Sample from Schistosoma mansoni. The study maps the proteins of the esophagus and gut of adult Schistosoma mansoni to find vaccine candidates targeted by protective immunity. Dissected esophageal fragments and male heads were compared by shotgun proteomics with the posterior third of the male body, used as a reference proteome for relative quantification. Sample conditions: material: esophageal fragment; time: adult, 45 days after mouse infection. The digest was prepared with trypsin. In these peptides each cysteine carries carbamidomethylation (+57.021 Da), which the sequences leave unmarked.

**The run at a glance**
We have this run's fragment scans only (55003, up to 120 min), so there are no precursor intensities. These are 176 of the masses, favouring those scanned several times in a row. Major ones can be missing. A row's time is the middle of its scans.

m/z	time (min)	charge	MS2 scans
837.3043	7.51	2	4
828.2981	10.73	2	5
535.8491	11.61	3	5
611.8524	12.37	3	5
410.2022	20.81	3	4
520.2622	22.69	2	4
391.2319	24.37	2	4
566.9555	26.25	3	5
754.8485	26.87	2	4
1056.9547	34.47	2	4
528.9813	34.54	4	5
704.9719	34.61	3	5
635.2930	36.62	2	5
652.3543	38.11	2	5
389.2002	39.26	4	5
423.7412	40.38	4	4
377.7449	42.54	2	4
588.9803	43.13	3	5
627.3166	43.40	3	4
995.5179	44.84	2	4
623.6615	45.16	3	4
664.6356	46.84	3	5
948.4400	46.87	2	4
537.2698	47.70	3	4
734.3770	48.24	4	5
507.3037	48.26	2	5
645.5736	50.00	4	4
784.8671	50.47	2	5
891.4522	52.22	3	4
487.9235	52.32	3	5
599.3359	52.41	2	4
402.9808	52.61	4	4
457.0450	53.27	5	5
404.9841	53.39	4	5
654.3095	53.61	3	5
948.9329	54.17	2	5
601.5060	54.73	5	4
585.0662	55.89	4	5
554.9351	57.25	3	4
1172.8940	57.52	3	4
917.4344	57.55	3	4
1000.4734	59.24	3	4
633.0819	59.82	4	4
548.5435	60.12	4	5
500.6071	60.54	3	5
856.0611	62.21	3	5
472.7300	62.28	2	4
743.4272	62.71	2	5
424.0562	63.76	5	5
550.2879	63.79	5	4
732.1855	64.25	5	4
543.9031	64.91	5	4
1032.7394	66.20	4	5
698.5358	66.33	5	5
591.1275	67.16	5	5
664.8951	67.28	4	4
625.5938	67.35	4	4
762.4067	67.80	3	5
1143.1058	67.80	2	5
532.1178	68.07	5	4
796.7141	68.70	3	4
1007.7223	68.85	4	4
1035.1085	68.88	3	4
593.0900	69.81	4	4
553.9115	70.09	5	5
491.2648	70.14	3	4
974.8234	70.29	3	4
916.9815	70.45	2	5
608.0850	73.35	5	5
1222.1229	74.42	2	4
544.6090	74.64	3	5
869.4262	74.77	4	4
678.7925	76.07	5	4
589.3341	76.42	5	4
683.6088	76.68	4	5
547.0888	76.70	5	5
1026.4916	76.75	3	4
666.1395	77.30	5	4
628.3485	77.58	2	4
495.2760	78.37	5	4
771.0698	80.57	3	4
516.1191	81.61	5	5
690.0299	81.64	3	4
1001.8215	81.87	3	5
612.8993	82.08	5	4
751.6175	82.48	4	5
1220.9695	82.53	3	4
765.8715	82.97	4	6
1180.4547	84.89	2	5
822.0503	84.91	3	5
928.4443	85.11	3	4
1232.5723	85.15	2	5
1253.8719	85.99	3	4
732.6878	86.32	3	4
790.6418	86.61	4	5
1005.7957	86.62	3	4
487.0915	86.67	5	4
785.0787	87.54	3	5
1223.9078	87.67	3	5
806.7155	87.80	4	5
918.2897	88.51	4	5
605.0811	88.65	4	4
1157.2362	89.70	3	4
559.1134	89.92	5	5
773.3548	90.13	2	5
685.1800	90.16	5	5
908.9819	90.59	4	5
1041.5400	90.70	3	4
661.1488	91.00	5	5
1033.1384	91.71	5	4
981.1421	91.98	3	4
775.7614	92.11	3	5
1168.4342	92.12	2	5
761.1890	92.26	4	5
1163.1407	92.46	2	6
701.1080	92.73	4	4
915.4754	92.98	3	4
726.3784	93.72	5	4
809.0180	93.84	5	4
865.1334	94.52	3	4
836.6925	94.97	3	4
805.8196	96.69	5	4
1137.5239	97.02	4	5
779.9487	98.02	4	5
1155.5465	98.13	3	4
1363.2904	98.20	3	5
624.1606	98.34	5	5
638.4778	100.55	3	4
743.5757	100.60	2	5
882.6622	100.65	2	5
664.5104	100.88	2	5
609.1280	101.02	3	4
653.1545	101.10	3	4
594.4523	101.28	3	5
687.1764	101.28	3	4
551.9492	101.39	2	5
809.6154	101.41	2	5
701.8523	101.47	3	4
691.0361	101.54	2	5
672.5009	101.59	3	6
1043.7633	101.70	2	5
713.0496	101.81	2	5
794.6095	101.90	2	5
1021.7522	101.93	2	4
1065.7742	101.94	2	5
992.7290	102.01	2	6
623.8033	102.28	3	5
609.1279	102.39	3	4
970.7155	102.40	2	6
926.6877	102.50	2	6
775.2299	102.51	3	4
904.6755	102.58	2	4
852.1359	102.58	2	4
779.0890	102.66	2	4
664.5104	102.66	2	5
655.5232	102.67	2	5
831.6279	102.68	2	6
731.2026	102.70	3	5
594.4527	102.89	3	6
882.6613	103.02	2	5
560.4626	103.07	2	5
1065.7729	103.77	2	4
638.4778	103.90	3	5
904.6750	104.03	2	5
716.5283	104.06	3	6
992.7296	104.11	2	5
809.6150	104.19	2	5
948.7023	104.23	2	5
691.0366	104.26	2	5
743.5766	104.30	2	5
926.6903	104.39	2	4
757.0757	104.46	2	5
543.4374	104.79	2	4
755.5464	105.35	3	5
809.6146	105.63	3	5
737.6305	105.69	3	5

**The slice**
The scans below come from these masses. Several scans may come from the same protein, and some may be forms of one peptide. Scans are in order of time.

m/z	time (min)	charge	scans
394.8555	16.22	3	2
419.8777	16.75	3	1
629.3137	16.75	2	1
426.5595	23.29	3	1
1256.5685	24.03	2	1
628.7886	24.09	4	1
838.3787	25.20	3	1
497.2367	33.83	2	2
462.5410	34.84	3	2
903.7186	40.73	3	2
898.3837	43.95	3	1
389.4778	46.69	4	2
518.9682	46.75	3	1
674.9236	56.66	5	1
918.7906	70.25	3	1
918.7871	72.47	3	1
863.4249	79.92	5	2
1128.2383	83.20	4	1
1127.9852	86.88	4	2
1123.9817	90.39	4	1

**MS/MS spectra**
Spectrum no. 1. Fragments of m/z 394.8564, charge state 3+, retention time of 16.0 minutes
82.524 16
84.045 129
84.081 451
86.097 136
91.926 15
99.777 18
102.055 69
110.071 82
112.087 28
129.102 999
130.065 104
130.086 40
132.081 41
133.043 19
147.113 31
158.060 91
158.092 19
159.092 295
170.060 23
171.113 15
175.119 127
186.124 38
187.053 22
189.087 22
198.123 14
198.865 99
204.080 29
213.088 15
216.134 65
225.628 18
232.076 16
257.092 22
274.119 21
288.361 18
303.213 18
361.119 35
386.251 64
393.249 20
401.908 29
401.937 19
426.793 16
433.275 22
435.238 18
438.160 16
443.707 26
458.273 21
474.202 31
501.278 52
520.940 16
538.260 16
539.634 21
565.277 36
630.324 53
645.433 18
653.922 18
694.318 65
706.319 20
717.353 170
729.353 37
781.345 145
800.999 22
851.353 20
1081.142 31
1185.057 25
Top hit: SKWSEDM(ox)KR
Reliability: secure
Alternative assignments: none close
Protein: Putative heat shock protein (G4V8X9)
Assigned peaks:
imm. E-H2O: 84.045
imm. K-NH3: 84.081
imm. E: 102.055
imm. R-NH3: 112.087
y1-NH3: 158.092
imm. W: 159.092
y1: 175.119
b2-H2O: 198.123
b2: 216.134
y3 2+: 225.628
y2: 303.213
y3-CH4SO: 386.251
y4-CH4SO: 501.278
y4: 565.277
y5-CH4SO: 630.324
y5: 694.318
y6-CH4SO: 717.353
y6: 781.345

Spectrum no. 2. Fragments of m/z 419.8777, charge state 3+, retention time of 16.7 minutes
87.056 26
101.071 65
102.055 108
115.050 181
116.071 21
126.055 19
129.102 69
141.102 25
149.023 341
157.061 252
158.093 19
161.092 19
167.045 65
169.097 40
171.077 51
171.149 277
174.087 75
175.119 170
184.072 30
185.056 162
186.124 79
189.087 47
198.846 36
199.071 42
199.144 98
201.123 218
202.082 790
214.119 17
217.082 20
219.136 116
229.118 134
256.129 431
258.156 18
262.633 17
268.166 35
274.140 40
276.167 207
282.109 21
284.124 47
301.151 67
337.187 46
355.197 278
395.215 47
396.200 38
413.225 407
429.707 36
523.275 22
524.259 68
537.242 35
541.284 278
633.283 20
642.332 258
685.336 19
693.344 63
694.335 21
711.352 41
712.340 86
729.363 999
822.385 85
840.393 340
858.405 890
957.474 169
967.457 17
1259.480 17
Top hit: SNVVESTQHTR
Reliability: secure
Alternative assignments: none close
Protein: Putative heat shock protein (G4V8X9)
Assigned peaks:
imm. N: 87.056
imm. Q: 101.071
imm. E: 102.055
y1-NH3: 158.093
ST-CO internal: 161.092
ST-H2O internal: 171.077
VV-CO internal: 171.149
a2: 174.087
y1: 175.119
b2-H2O: 184.072
b2-NH3: 185.056
NV-CO internal: 186.124
ST internal: 189.087
ES-H2O internal: 199.071
VV internal: 199.144
VE-CO internal: 201.123
b2: 202.082
NV internal: 214.119
ES internal: 217.082
VE internal: 229.118
y2-H2O: 258.156
y4-NH3 2+: 262.633
y2: 276.167
b3-NH3: 284.124
b3: 301.151
y3-H2O: 395.215
y3-NH3: 396.200
y3: 413.225
y7 2+: 429.707
y4-H2O: 523.275
y4-NH3: 524.259
y4: 541.284
y5: 642.332
y6-H2O: 711.352
y6-NH3: 712.340
y6: 729.363
y7-H2O: 840.393
y7: 858.405
y8: 957.474

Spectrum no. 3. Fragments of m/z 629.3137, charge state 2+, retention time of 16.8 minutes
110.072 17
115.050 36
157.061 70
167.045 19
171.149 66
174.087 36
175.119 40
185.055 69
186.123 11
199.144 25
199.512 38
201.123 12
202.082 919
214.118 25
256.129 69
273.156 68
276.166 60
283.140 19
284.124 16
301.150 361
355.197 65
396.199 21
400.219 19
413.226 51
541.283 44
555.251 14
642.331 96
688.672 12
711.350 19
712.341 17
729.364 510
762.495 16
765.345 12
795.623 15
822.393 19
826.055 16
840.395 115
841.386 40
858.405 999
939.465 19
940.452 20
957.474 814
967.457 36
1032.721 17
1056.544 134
The same neutral mass as scan 2, in a different charge state and at about the same time. The peaks in common include scan 2's y1, y2, y3, y4, y5, y6, y7 and y8.
Top hit: SNVVESTQHTR
Reliability: secure
Alternative assignments: none close
Protein: Putative heat shock protein (G4V8X9)
Assigned peaks:
imm. H: 110.072
VV-CO internal: 171.149
a2: 174.087
y1: 175.119
b2-NH3: 185.055
NV-CO internal: 186.123
VV internal: 199.144
b2: 202.082
NV internal: 214.118
a3: 273.156
y2: 276.166
b3-H2O: 283.140
b3-NH3: 284.124
b3: 301.150
y3-NH3: 396.199
b4: 400.219
y3: 413.226
y4: 541.283
y5: 642.331
y6-H2O: 711.350
y6-NH3: 712.341
y6: 729.364
y7-H2O: 840.395
y7-NH3: 841.386
y7: 858.405
y8-H2O: 939.465
y8-NH3: 940.452
y8: 957.474
y9: 1056.544

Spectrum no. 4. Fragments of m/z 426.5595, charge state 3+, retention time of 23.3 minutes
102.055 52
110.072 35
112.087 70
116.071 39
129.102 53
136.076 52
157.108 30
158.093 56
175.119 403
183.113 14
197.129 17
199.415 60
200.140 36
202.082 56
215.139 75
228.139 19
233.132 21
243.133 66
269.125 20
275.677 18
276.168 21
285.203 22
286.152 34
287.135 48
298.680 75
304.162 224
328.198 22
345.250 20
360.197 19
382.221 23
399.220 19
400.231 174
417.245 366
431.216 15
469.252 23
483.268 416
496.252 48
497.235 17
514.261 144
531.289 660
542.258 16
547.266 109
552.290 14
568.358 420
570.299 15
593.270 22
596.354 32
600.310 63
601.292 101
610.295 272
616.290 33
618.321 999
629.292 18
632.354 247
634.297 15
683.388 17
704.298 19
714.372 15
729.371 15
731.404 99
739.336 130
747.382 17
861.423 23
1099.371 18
Top hit: RKDM(ox)LSNLER
Reliability: secure
Alternative assignments: none close
Protein: Putative heat shock protein (G4V8X9)
Assigned peaks:
imm. E: 102.055
imm. R-NH3: 112.087
y1-H2O: 157.108
y1-NH3: 158.093
y1: 175.119
SN internal: 202.082
LE-CO internal: 215.139
LE internal: 243.133
b2: 285.203
y2-H2O: 286.152
y2-NH3: 287.135
y2: 304.162
b3-H2O: 382.221
b3: 400.231
y3: 417.245
b7 2+: 431.216
b4-CH4SO: 483.268
y8 2+: 497.235
y4-NH3: 514.261
y4: 531.289
b4: 547.266
b5-CH4SO: 596.354
y5-H2O: 600.310
y5-NH3: 601.292
y5: 618.321
b6-CH4SO: 683.388
y6-NH3: 714.372
b6-H2O: 729.371
y6: 731.404
b6: 747.382
b7: 861.423

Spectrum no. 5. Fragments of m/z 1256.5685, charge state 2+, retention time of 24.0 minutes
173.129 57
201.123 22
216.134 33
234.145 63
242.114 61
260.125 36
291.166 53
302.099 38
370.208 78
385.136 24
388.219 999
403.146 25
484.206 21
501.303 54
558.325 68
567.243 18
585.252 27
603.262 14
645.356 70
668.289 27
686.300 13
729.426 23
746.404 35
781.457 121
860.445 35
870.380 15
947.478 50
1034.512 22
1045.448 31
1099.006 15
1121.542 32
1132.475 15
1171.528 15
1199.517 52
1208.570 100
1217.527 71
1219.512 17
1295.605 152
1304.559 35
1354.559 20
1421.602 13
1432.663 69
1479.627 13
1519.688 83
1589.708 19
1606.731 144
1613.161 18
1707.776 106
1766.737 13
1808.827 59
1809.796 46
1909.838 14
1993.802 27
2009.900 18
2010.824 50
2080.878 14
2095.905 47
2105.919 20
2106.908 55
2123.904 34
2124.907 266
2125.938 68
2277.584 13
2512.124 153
Top hit: TVDGETTTTSSHSSSSSNTSGLPGSK
Reliability: secure
Alternative assignments: none close
Protein: Putative heat shock protein (G4V8X9)
Assigned peaks:
a2: 173.129
b2: 201.123
y2-H2O: 216.134
y2: 234.145
PGS internal: 242.114
y3: 291.166
DGE internal: 302.099
y4-H2O: 370.208
y4: 388.219
DGET internal: 403.146
b5-H2O: 484.206
y5: 501.303
y6: 558.325
b6-H2O: 585.252
b6: 603.262
y7: 645.356
b7-H2O: 686.300
y8: 746.404
y9: 860.445
y10: 947.478
y11: 1034.512
y12: 1121.542
b12-H2O: 1199.517
y13: 1208.570
b12: 1217.527
y14: 1295.605
b13: 1304.559
y15: 1432.663
y16: 1519.688
y17-NH3: 1589.708
y17: 1606.731
y18: 1707.776
b18: 1766.737
y19: 1808.827
b22-H2O: 2106.908
b22: 2124.907
precursor: 2512.124

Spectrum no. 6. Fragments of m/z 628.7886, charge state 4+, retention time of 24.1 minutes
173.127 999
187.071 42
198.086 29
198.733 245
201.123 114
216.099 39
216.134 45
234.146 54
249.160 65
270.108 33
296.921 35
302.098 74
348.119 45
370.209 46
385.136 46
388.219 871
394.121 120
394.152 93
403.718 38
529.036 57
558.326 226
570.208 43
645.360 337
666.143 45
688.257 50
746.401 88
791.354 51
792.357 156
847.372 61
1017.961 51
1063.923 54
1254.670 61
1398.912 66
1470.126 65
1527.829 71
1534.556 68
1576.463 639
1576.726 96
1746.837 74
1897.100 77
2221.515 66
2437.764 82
The same neutral mass as scan 5, in a different charge state and at about the same time. Shared peaks include that scan's b2, y2, y4, y6, y7 and y8.
Top hit: TVDGETTTTSSHSSSSSNTSGLPGSK
Reliability: uncertain
Alternative assignments: none close
Protein: Putative heat shock protein (G4V8X9), if the peptide is right
Assigned peaks:
a2: 173.127
GE internal: 187.071
NT-H2O internal: 198.086
b2: 201.123
NT internal: 216.099
y2-H2O: 216.134
y2: 234.146
DGE internal: 302.098
y4-H2O: 370.209
y4: 388.219
y6: 558.326
y7: 645.360
y8: 746.401

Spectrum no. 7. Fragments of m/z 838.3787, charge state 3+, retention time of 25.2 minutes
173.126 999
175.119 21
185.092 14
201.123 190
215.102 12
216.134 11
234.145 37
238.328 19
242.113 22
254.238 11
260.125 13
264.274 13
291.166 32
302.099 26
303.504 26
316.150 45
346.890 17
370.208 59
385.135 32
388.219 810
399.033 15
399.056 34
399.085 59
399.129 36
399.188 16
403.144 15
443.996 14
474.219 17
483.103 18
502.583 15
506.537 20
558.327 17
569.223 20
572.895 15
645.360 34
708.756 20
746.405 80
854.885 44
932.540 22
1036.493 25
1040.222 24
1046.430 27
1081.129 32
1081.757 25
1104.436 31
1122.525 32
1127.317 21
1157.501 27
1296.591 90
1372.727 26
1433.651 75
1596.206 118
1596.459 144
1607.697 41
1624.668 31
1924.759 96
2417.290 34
Relative to scan 5, the neutral mass is about 0.99 Da heavier. Shared peaks include scan 5's b2, y2, y3, y4, y6, y7 and y8. Moved by the same mass: scan 5's y12 to 1122.525, y14 to 1296.591, y15 to 1433.651.
Top hit: TVDGETTTTSSHSSSSSN(deam)TSGLPGSK
Reliability: probable
Alternative assignments: none close
Protein: Putative heat shock protein (G4V8X9)
Assigned peaks:
a2: 173.126
b2: 201.123
VD internal: 215.102
y2-H2O: 216.134
y2: 234.145
PGS internal: 242.113
y3: 291.166
DGE internal: 302.099
b3: 316.150
y4-H2O: 370.208
y4: 388.219
DGET internal: 403.144
y6: 558.327
y7: 645.360
y8: 746.405
y18 2+: 854.885
y12: 1122.525
y14: 1296.591
y15: 1433.651

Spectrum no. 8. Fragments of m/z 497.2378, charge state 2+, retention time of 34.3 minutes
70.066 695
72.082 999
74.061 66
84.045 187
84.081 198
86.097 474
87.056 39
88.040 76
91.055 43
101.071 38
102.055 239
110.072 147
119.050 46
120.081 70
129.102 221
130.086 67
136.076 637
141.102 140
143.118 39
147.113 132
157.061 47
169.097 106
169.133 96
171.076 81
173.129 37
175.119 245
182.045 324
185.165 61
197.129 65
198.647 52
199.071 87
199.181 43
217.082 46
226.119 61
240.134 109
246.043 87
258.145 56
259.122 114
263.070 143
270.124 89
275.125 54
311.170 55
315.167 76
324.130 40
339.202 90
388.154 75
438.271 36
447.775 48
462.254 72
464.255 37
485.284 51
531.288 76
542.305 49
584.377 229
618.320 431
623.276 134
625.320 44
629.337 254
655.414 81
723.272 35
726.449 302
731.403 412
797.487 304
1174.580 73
Against scan 4, this peptide measures about 284.20 Da lighter. The peaks in common include that scan's y1, y4, y5 and y6. Shifted by that mass: scan 4's b4 to 263.070 (b2 here).
Top hit: DM(ox)LSNLER
Reliability: secure
Alternative assignments: none close
Protein: Putative heat shock protein (G4V8X9)
Assigned peaks:
imm. E-H2O: 84.045
imm. L/I: 86.097
imm. N: 87.056
a1: 88.040
imm. E: 102.055
y1: 175.119
b2-CH4SO: 199.071
b2: 263.070
y4: 531.288
y5: 618.320
y6: 731.403
Likely also present: VPAAAPQLVK (2+, m/z 497.31): y1 147.113, b2 197.129, b4 339.202, y5 584.377, y6 655.414, y7 726.449, y8 797.487

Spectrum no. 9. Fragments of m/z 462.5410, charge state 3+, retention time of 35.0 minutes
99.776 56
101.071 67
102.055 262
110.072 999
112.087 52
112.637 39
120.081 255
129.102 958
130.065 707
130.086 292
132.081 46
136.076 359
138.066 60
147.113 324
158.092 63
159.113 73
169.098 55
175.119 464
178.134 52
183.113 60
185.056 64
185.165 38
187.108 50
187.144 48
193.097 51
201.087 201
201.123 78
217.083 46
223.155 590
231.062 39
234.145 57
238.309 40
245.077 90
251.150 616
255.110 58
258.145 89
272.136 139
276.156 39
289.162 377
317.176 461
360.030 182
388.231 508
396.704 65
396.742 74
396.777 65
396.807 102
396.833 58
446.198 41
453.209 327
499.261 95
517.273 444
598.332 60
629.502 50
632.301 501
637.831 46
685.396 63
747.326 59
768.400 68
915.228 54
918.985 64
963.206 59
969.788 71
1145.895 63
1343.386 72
Top hit: HISDWDDEVNR
Reliability: secure
Alternative assignments: none close
Protein: Putative heat shock protein (G4V8X9)
Assigned peaks:
imm. E: 102.055
imm. H: 110.072
imm. R-NH3: 112.087
y1-NH3: 158.092
y1: 175.119
IS-H2O internal: 183.113
IS internal: 201.123
DE-CO internal: 217.083
a2: 223.155
DD internal: 231.062
DE internal: 245.077
b2: 251.150
y2-NH3: 272.136
y2: 289.162
y3: 388.231
b4: 453.209
y4-H2O: 499.261
y4: 517.273
y5: 632.301
y6: 747.326

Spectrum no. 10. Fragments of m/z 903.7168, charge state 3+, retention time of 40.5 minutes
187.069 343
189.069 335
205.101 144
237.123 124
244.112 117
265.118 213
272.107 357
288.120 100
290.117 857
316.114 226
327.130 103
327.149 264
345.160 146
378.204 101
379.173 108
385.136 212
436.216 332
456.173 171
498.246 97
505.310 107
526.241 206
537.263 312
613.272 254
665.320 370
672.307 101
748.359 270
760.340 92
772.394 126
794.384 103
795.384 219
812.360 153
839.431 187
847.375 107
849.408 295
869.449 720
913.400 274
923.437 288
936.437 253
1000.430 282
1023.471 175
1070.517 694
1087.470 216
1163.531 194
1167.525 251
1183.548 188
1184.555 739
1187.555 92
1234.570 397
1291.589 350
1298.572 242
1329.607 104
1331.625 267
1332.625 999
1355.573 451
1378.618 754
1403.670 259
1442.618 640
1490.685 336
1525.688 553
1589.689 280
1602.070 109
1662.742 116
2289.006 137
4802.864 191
Top hit: MGTMSSFGPSHFSGPNSSTM(ox)QTSSSR
Reliability: secure
Alternative assignments: none close
Protein: Putative heat shock protein (G4V8X9)
Assigned peaks:
b2: 189.069
b3-H2O: 272.107
b3: 290.117
GPSH internal: 379.173
y4: 436.216
y5: 537.263
PSHFSG internal: 613.272
y6: 665.320
y7-CH4SO: 748.359
y7: 812.360
y8-CH4SO: 849.408
y8: 913.400
y9-CH4SO: 936.437
y9: 1000.430
y10-CH4SO: 1023.471
y10: 1087.470
y12-CH4SO: 1234.570
y13-CH4SO: 1291.589
y12: 1298.572
y13: 1355.573
y14-CH4SO: 1378.618
y14: 1442.618
y15-CH4SO: 1525.688
y15: 1589.689
y16-CH4SO: 1662.742
y22: 2289.006
Likely also present: DAESAFNFQCETTKR (2+, m/z 902.40): b3 316.114, y4 505.310, y6 794.384, y9 1183.548

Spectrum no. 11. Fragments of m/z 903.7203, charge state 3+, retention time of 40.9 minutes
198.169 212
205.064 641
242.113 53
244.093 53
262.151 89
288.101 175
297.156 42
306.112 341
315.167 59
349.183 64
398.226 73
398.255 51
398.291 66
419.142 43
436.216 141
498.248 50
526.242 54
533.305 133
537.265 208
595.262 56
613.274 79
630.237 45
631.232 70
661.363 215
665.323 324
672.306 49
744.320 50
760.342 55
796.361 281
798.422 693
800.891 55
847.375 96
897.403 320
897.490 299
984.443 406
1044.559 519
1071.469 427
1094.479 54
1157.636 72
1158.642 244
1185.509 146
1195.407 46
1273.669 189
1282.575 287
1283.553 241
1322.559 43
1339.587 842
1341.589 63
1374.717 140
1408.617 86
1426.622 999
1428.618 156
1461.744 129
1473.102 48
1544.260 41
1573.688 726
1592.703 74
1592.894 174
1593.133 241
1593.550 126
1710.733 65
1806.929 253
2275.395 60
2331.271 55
The same precursor as scan 10 and at about the same time. A modification may sit on another residue here, which would move the fragments between the two sites. The peaks in common include scan 10's y4, y5 and y6.
Top hit: M(ox)GTMSSFGPSHFSGPNSSTMQTSSSR
Reliability: secure
Alternative assignments: none close
Protein: Putative heat shock protein (G4V8X9)
Assigned peaks:
b2: 205.064
b3-CH4SO: 242.113
y2: 262.151
b3-H2O: 288.101
b3: 306.112
y3: 349.183
b4-H2O: 419.142
y4: 436.216
y5: 537.265
PSHFSG internal: 613.274
y6: 665.323
y7: 796.361
y16-NH3 2+: 847.375
y8: 897.403
y9: 984.443
y10: 1071.469
y11: 1185.509
y12: 1282.575
y13-NH3: 1322.559
y13: 1339.587
y14-H2O: 1408.617
y14: 1426.622
y15: 1573.688
y16: 1710.733

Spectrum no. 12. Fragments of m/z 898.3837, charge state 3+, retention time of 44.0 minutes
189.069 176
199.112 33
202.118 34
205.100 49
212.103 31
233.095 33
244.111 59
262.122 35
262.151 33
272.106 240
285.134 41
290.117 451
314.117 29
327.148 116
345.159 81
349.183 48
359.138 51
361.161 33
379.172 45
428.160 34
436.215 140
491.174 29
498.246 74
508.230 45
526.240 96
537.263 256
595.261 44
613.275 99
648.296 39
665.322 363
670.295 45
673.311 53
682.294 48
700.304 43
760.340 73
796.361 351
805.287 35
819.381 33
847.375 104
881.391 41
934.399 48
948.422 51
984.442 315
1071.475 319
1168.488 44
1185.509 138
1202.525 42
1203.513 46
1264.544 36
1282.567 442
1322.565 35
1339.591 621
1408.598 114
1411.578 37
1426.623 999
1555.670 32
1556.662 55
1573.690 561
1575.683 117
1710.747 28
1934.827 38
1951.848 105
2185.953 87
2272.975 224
Relative to scan 10, the neutral mass is about 16.00 Da lighter. Shared peaks include that scan's b2, b3, y4, y5 and y6. Moved by the same mass: that scan's y7 to 796.361, y9 to 984.442, y10 to 1071.475, y12 to 1282.567, y13 to 1339.591.
Top hit: MGTMSSFGPSHFSGPNSSTMQTSSSR
Reliability: secure
Alternative assignments: none close
Protein: Putative heat shock protein (G4V8X9)
Assigned peaks:
b2: 189.069
TM-CO internal: 205.100
PN internal: 212.103
TM internal: 233.095
a3: 262.122
y2: 262.151
b3-H2O: 272.106
HF internal: 285.134
b3: 290.117
y3: 349.183
GPSH internal: 379.172
y4: 436.215
y5: 537.263
PSHFSG internal: 613.275
y6-NH3: 648.296
y6: 665.322
y13 2+: 670.295
y7: 796.361
y9: 984.442
y10: 1071.475
y11-NH3: 1168.488
y11: 1185.509
y23 2+: 1202.525
y12: 1282.567
y13-NH3: 1322.565
y13: 1339.591
b14: 1411.578
y14: 1426.623
y15-H2O: 1555.670
y15-NH3: 1556.662
y15: 1573.690
y16: 1710.747
y19-NH3: 1934.827
y19: 1951.848
y21: 2185.953
y22: 2272.975

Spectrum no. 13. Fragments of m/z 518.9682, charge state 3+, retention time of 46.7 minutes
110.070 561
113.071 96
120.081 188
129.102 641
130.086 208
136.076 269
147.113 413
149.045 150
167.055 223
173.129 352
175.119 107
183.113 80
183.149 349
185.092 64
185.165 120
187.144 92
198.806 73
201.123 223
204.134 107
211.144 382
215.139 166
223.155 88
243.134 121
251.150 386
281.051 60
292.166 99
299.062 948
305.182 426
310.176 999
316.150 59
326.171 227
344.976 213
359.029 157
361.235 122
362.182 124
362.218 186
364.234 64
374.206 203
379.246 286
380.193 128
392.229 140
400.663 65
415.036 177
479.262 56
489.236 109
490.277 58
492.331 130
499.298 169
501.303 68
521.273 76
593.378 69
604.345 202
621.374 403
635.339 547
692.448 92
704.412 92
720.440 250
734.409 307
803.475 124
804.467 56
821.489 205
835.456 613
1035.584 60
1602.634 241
Top hit: KLHLEVTVDPIYK
Reliability: secure
Alternative assignments: none close
Protein: Putative heat shock protein (G4V8X9)
Assigned peaks:
imm. H: 110.070
y1-H2O: 129.102
y1-NH3: 130.086
imm. Y: 136.076
y1: 147.113
VT-CO internal: 173.129
VT-H2O internal: 183.113
PI-CO internal: 183.149
VT internal: 201.123
PI internal: 211.144
LE-CO internal: 215.139
LH-CO internal: 223.155
LE internal: 243.134
LH internal: 251.150
y2-H2O: 292.166
y2: 310.176
TVD internal: 316.150
DPI internal: 326.171
b3-H2O: 361.235
HLE-H2O internal: 362.182
b3-NH3: 362.218
LHL internal: 364.234
PIY internal: 374.206
b3: 379.246
HLE internal: 380.193
HLEV internal: 479.262
DPIY internal: 489.236
b4: 492.331
a5: 593.378
b5-NH3: 604.345
b5: 621.374
y5: 635.339
a6: 692.448
b6: 720.440
y6: 734.409
b7-H2O: 803.475
b7-NH3: 804.467
b7: 821.489
y7: 835.456
b9: 1035.584

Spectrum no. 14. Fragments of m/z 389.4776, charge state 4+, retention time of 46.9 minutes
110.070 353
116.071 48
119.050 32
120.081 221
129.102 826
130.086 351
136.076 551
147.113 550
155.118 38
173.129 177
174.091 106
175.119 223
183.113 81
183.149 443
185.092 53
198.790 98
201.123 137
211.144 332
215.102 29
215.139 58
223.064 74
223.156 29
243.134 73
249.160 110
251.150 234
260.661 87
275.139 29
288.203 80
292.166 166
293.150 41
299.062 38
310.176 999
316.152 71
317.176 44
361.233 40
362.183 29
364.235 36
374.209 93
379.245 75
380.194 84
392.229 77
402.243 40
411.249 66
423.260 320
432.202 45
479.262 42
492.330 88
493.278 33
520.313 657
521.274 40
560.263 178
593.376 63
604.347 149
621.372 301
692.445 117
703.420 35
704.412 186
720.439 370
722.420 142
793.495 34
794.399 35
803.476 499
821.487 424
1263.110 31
Same neutral mass as scan 13, at another charge and at about the same time. Shared peaks include that scan's b3, b4, b5, b6, b7, y1 and y2.
Top hit: KLHLEVTVDPIYK
Reliability: secure
Alternative assignments: none close
Protein: Putative heat shock protein (G4V8X9)
Assigned peaks:
imm. H: 110.070
y1-H2O: 129.102
y1-NH3: 130.086
imm. Y: 136.076
y1: 147.113
VT-CO internal: 173.129
VT-H2O internal: 183.113
PI-CO internal: 183.149
VT internal: 201.123
PI internal: 211.144
VD internal: 215.102
LE-CO internal: 215.139
LH-CO internal: 223.156
LE internal: 243.134
LH internal: 251.150
y4 2+: 260.661
y2-H2O: 292.166
y2-NH3: 293.150
y2: 310.176
TVD internal: 316.152
b3-H2O: 361.233
HLE-H2O internal: 362.183
LHL internal: 364.235
PIY internal: 374.209
b3: 379.245
HLE internal: 380.194
b7-H2O 2+: 402.243
b7 2+: 411.249
y3: 423.260
HLEV internal: 479.262
b4: 492.330
LHLE internal: 493.278
y4: 520.313
a5: 593.376
b5-NH3: 604.347
b5: 621.372
a6: 692.445
b6-NH3: 703.420
b6: 720.439
a7: 793.495
b7-H2O: 803.476
b7: 821.487

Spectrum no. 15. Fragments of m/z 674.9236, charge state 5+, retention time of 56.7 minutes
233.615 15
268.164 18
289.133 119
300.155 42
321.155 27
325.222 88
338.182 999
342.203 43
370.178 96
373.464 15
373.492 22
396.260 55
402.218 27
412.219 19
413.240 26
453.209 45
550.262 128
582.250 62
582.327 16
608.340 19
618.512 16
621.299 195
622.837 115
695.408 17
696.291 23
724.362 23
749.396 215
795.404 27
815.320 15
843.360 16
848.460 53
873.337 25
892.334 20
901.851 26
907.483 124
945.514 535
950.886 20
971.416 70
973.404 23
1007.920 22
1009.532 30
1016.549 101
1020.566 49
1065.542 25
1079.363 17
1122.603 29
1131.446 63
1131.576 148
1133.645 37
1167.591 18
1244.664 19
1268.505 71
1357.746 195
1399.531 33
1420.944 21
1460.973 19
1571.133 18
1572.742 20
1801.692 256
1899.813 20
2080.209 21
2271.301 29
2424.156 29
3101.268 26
Top hit: SIDHENFQCHMTEDGVLILDAPVKAPDYR
Reliability: secure
Alternative assignments: none close
Protein: Putative heat shock protein (G4V8X9)
Assigned peaks:
APV internal: 268.164
LDA internal: 300.155
y2-NH3: 321.155
PVK internal: 325.222
y2: 338.182
ILD internal: 342.203
APVK internal: 396.260
KAPD internal: 412.219
ILDA internal: 413.240
b4: 453.209
y4: 550.262
b5: 582.250
PVKAPD internal: 608.340
y5: 621.299
y11 2+: 622.837
b6: 696.291
y6: 749.396
b13 2+: 815.320
b7: 843.360
y7: 848.460
b15-H2O 2+: 892.334
y8: 945.514
b16 2+: 950.886
b8: 971.416
y9: 1016.549
b9: 1131.446
y10: 1131.576
y11: 1244.664
b10: 1268.505
y12: 1357.746
b11: 1399.531
b15: 1801.692

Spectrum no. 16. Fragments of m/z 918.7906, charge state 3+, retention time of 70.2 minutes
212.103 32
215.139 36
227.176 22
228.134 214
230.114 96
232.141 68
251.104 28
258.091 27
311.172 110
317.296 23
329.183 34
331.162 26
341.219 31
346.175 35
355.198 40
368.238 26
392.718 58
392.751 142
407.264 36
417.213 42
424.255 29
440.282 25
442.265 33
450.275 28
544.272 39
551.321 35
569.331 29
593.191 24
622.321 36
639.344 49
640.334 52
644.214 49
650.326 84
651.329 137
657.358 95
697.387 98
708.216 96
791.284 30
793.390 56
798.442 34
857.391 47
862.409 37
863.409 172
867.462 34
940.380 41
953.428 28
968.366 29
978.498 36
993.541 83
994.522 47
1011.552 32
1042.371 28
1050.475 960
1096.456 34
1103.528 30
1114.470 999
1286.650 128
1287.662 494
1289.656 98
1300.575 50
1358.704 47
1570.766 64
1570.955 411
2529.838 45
Top hit: INLTNTPGSLITQTSVPCGMM(ox)DFLK
Reliability: uncertain
Alternative assignments: INLTNTPGSLITQTSVPCGM(ox)MDFLK [uncertain]
Protein: Putative heat shock protein (G4V8X9)
Assigned peaks for the first candidate:
b2: 228.134
NLT-H2O internal: 311.172
NLT internal: 329.183
TQT internal: 331.162
b3: 341.219
PGSL internal: 355.198
y3: 407.264
b4-H2O: 424.255
b4: 442.265
PGSLIT internal: 569.331
PCGMM(ox) internal: 593.191
b6-H2O: 639.344
b6-NH3: 640.334
b6: 657.358
PCGMM(ox)D internal: 708.216
y7-CH4SO: 793.390
y7: 857.391
y15-H2O 2+: 863.409
y8-CH4SO: 953.428
b10-H2O: 993.541
b10-NH3: 994.522
b10: 1011.552
y9-CH4SO: 1050.475
y9-H2O: 1096.456
y9: 1114.470
y11: 1300.575

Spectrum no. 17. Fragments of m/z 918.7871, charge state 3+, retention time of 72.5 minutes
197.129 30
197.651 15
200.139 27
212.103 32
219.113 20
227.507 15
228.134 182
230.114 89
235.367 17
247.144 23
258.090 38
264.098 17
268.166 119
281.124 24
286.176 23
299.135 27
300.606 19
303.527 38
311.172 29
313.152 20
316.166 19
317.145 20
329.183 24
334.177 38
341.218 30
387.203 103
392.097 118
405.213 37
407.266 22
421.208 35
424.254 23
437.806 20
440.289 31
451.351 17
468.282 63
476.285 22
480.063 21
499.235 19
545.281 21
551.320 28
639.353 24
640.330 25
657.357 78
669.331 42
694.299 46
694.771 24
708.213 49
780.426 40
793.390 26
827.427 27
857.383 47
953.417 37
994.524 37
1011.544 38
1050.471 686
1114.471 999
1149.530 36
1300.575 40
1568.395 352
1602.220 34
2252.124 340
Top hit: INLTNTPGSLITQTSVPCGMM(ox)DFLK
Reliability: probable
Alternative assignments: INLTNTPGSLITQTSVPCGM(ox)MDFLK [outside chance]
Protein: Putative heat shock protein (G4V8X9)
Assigned peaks for the first candidate:
a2: 200.139
b2: 228.134
TNT-H2O internal: 299.135
NLT-H2O internal: 311.172
NTP internal: 313.152
TNT internal: 317.145
NLT internal: 329.183
b3: 341.218
y3: 407.266
b4-H2O: 424.254
PGSLI internal: 468.282
b6-H2O: 639.353
b6-NH3: 640.330
b6: 657.357
y5: 669.331
PCGMM(ox)D internal: 708.213
y7-CH4SO: 793.390
y7: 857.383
y8-CH4SO: 953.417
b10-NH3: 994.524
b10: 1011.544
y9-CH4SO: 1050.471
y9: 1114.471
y11: 1300.575

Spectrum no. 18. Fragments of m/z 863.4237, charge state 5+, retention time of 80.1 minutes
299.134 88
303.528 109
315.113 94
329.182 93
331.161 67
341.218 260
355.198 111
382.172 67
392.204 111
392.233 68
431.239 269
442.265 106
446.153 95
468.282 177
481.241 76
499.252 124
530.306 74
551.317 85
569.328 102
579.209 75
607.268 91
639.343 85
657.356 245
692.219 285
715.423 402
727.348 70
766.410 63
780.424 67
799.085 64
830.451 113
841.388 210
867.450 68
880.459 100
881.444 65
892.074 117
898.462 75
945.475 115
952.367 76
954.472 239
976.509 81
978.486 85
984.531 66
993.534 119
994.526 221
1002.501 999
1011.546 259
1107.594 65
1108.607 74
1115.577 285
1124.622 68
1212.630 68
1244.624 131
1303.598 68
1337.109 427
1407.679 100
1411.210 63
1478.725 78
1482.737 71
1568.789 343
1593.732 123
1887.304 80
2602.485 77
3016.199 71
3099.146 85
Against scan 17, this peptide measures about 1558.74 Da heavier. Recurring here: scan 17's b3, b6 and b10.
Top hit: INLTNTPGSLITQTSVPCGMMDFLKDAYELGDDGKVHFK
Reliability: probable
Alternative assignments: none close
Protein: Putative heat shock protein (G4V8X9)
Assigned peaks:
PCG internal: 315.113
NLT internal: 329.182
TQT internal: 331.161
b3: 341.218
PGSL internal: 355.198
y3: 431.239
b4: 442.265
PCGM internal: 446.153
PGSLI internal: 468.282
y4: 530.306
PGSLIT internal: 569.328
b6-H2O: 639.343
b6: 657.356
PCGMMD internal: 692.219
y6: 715.423
y7: 830.451
b9-H2O: 880.459
b9: 898.462
y8: 945.475
b10-H2O: 993.534
b10-NH3: 994.526
y9: 1002.501
b10: 1011.546
b11-NH3: 1107.594
b11-NH3 isotope: 1108.607
y10: 1115.577
b11: 1124.622
y11: 1244.624
y23 2+: 1337.109
y12: 1407.679
y13: 1478.725

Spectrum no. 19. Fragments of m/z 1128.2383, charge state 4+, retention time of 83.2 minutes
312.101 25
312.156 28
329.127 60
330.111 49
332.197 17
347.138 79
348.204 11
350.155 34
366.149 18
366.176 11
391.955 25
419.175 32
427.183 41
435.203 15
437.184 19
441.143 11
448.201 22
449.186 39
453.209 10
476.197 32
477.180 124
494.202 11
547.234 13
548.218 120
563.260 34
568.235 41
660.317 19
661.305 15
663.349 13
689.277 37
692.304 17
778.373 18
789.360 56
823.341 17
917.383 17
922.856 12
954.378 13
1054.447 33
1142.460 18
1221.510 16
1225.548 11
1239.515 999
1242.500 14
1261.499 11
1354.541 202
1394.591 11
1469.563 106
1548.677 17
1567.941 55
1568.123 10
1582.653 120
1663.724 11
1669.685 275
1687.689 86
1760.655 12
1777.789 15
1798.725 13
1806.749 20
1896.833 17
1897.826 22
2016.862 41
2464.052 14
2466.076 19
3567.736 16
Top hit: QSMFALEPVDDFDLDHWGNFEPIHSLDDPSTMMEQMER
Reliability: probable
Alternative assignments: none close
Protein: Putative heat shock protein (G4V8X9)
Assigned peaks:
PVD internal: 312.156
b3-H2O: 329.127
b3-NH3: 330.111
FAL internal: 332.197
b3: 347.138
PIH internal: 348.204
MFA internal: 350.155
SMF internal: 366.149
LDH internal: 366.176
PVDD internal: 427.183
y3: 435.203
SMFA internal: 437.184
HSLD internal: 453.209
b4-H2O: 476.197
b4-NH3: 477.180
b4: 494.202
b5-H2O: 547.234
b5-NH3: 548.218
y4: 563.260
b6-H2O: 660.317
b6-NH3: 661.305
PIHSLD internal: 663.349
PVDDFD internal: 689.277
y5: 692.304
b7-H2O: 789.360
y6: 823.341
y7: 954.378
y9: 1142.460
y10-H2O: 1221.510
y10: 1239.515
y11: 1354.541
y12: 1469.563
y13: 1582.653
y14: 1669.685
y28-H2O 2+: 1687.689
y15: 1806.749
y17: 2016.862
y21: 2464.052

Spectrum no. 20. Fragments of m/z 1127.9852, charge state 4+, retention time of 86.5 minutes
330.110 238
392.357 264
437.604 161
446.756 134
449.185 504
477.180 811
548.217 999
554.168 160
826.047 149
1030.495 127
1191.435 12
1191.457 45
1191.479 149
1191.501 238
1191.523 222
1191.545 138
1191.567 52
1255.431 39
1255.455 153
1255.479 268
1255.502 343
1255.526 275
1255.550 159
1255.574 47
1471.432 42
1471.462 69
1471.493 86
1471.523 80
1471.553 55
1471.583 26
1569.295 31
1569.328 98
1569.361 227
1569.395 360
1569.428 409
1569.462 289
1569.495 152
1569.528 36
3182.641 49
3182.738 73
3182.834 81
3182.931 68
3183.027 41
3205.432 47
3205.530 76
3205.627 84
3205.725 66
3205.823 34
Top hit: (pyro)-QSMFALEPVDDFDLDHWGNFEPIHSLDDPSTMM(ox)EQMER
Reliability: outside chance
Alternative assignments: (pyro)-QSMFALEPVDDFDLDHWGNFEPIHSLDDPSTM(ox)MEQMER [outside chance]; (pyro)-QSMFALEPVDDFDLDHWGNFEPIHSLDDPSTMMEQM(ox)ER [outside chance]
Protein: Putative heat shock protein (G4V8X9), if the peptide is right
Assigned peaks for the first candidate:
b3: 330.110
a4: 449.185
b4: 477.180
b5: 548.217
y10: 1255.502

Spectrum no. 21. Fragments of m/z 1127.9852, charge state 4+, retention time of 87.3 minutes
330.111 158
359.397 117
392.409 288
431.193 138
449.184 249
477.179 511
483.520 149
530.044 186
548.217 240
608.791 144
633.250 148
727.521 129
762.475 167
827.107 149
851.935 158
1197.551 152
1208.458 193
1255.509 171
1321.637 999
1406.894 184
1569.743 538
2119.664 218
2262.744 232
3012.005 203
Top hit: (pyro)-QSMFALEPVDDFDLDHWGNFEPIHSLDDPSTMM(ox)EQMER
Reliability: outside chance
Alternative assignments: (pyro)-QSMFALEPVDDFDLDHWGNFEPIHSLDDPSTM(ox)MEQMER [outside chance]; (pyro)-QSMFALEPVDDFDLDHWGNFEPIHSLDDPSTMMEQM(ox)ER [outside chance]
Protein: Putative heat shock protein (G4V8X9), if the peptide is right
Assigned peaks for the first candidate:
b3: 330.111
a4: 449.184
b4: 477.179
b5: 548.217
y10: 1255.509

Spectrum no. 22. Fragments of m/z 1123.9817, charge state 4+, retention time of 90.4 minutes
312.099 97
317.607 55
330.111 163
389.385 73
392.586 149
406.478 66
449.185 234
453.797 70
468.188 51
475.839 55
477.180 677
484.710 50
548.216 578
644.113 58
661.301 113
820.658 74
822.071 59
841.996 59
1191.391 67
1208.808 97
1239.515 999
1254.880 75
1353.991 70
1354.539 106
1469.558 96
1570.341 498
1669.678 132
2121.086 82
Relative to scan 19, this peptide measures about 17.03 Da lighter. Recurring here: scan 19's y10, y11, y12 and y14. Shifted by that mass: that scan's b3 to 330.111, b4 to 477.180.
Top hit: (pyro)-QSMFALEPVDDFDLDHWGNFEPIHSLDDPSTMMEQMER
Reliability: uncertain
Alternative assignments: none close
Protein: Putative heat shock protein (G4V8X9), if the peptide is right
Assigned peaks:
b3-H2O: 312.099
b3: 330.111
a4: 449.185
b4: 477.180
b5: 548.216
b6: 661.301
y10: 1239.515
y11: 1354.539
y12: 1469.558
y14: 1669.678

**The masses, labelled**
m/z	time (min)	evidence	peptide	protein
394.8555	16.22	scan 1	SKWSEDM(ox)KR	Putative heat shock protein (G4V8X9)
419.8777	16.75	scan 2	SNVVESTQHTR	Putative heat shock protein (G4V8X9)
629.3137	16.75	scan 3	SNVVESTQHTR	Putative heat shock protein (G4V8X9)
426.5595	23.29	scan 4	RKDM(ox)LSNLER	Putative heat shock protein (G4V8X9)
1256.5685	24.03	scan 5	TVDGETTTTSSHSSSSSNTSGLPGSK	Putative heat shock protein (G4V8X9)
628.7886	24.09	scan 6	TVDGETTTTSSHSSSSSNTSGLPGSK (uncertain)	Putative heat shock protein (G4V8X9), if the peptide is right
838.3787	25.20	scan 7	TVDGETTTTSSHSSSSSN(deam)TSGLPGSK	Putative heat shock protein (G4V8X9)
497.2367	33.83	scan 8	DM(ox)LSNLER	Putative heat shock protein (G4V8X9)
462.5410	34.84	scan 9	HISDWDDEVNR	Putative heat shock protein (G4V8X9)
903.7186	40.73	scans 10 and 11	M(ox)GTMSSFGPSHFSGPNSSTMQTSSSR	Putative heat shock protein (G4V8X9)
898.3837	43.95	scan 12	MGTMSSFGPSHFSGPNSSTMQTSSSR	Putative heat shock protein (G4V8X9)
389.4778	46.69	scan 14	KLHLEVTVDPIYK	Putative heat shock protein (G4V8X9)
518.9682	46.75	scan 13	KLHLEVTVDPIYK	Putative heat shock protein (G4V8X9)
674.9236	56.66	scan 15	SIDHENFQCHMTEDGVLILDAPVKAPDYR	Putative heat shock protein (G4V8X9)
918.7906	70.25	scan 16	INLTNTPGSLITQTSVPCGMM(ox)DFLK (site uncertain)	Putative heat shock protein (G4V8X9)
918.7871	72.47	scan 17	INLTNTPGSLITQTSVPCGMM(ox)DFLK (site uncertain)	Putative heat shock protein (G4V8X9)
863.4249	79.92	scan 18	INLTNTPGSLITQTSVPCGMMDFLKDAYELGDDGKVHFK	Putative heat shock protein (G4V8X9)
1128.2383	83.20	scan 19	QSMFALEPVDDFDLDHWGNFEPIHSLDDPSTMMEQMER	Putative heat shock protein (G4V8X9)
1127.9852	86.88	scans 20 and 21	(pyro)-QSMFALEPVDDFDLDHWGNFEPIHSLDDPSTMM(ox)EQMER (only a guess)	Putative heat shock protein (G4V8X9), if the peptide is right
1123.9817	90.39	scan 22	(pyro)-QSMFALEPVDDFDLDHWGNFEPIHSLDDPSTMMEQMER (uncertain)	Putative heat shock protein (G4V8X9), if the peptide is right

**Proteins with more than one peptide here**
- Scans 1, 2, 3, 4, 5, 7, 8, 9, 10, 11, 12, 13, 14, 15, 16, 17, 18 and 19: 12 peptides of Putative heat shock protein (G4V8X9). These scans cover residues 23-32, 65-75, 82-90, 93-130, 139-164, 184-259, 309-337 and 389-401 of its 467 residues. Scans 6, 20, 21 and 22 may belong here too.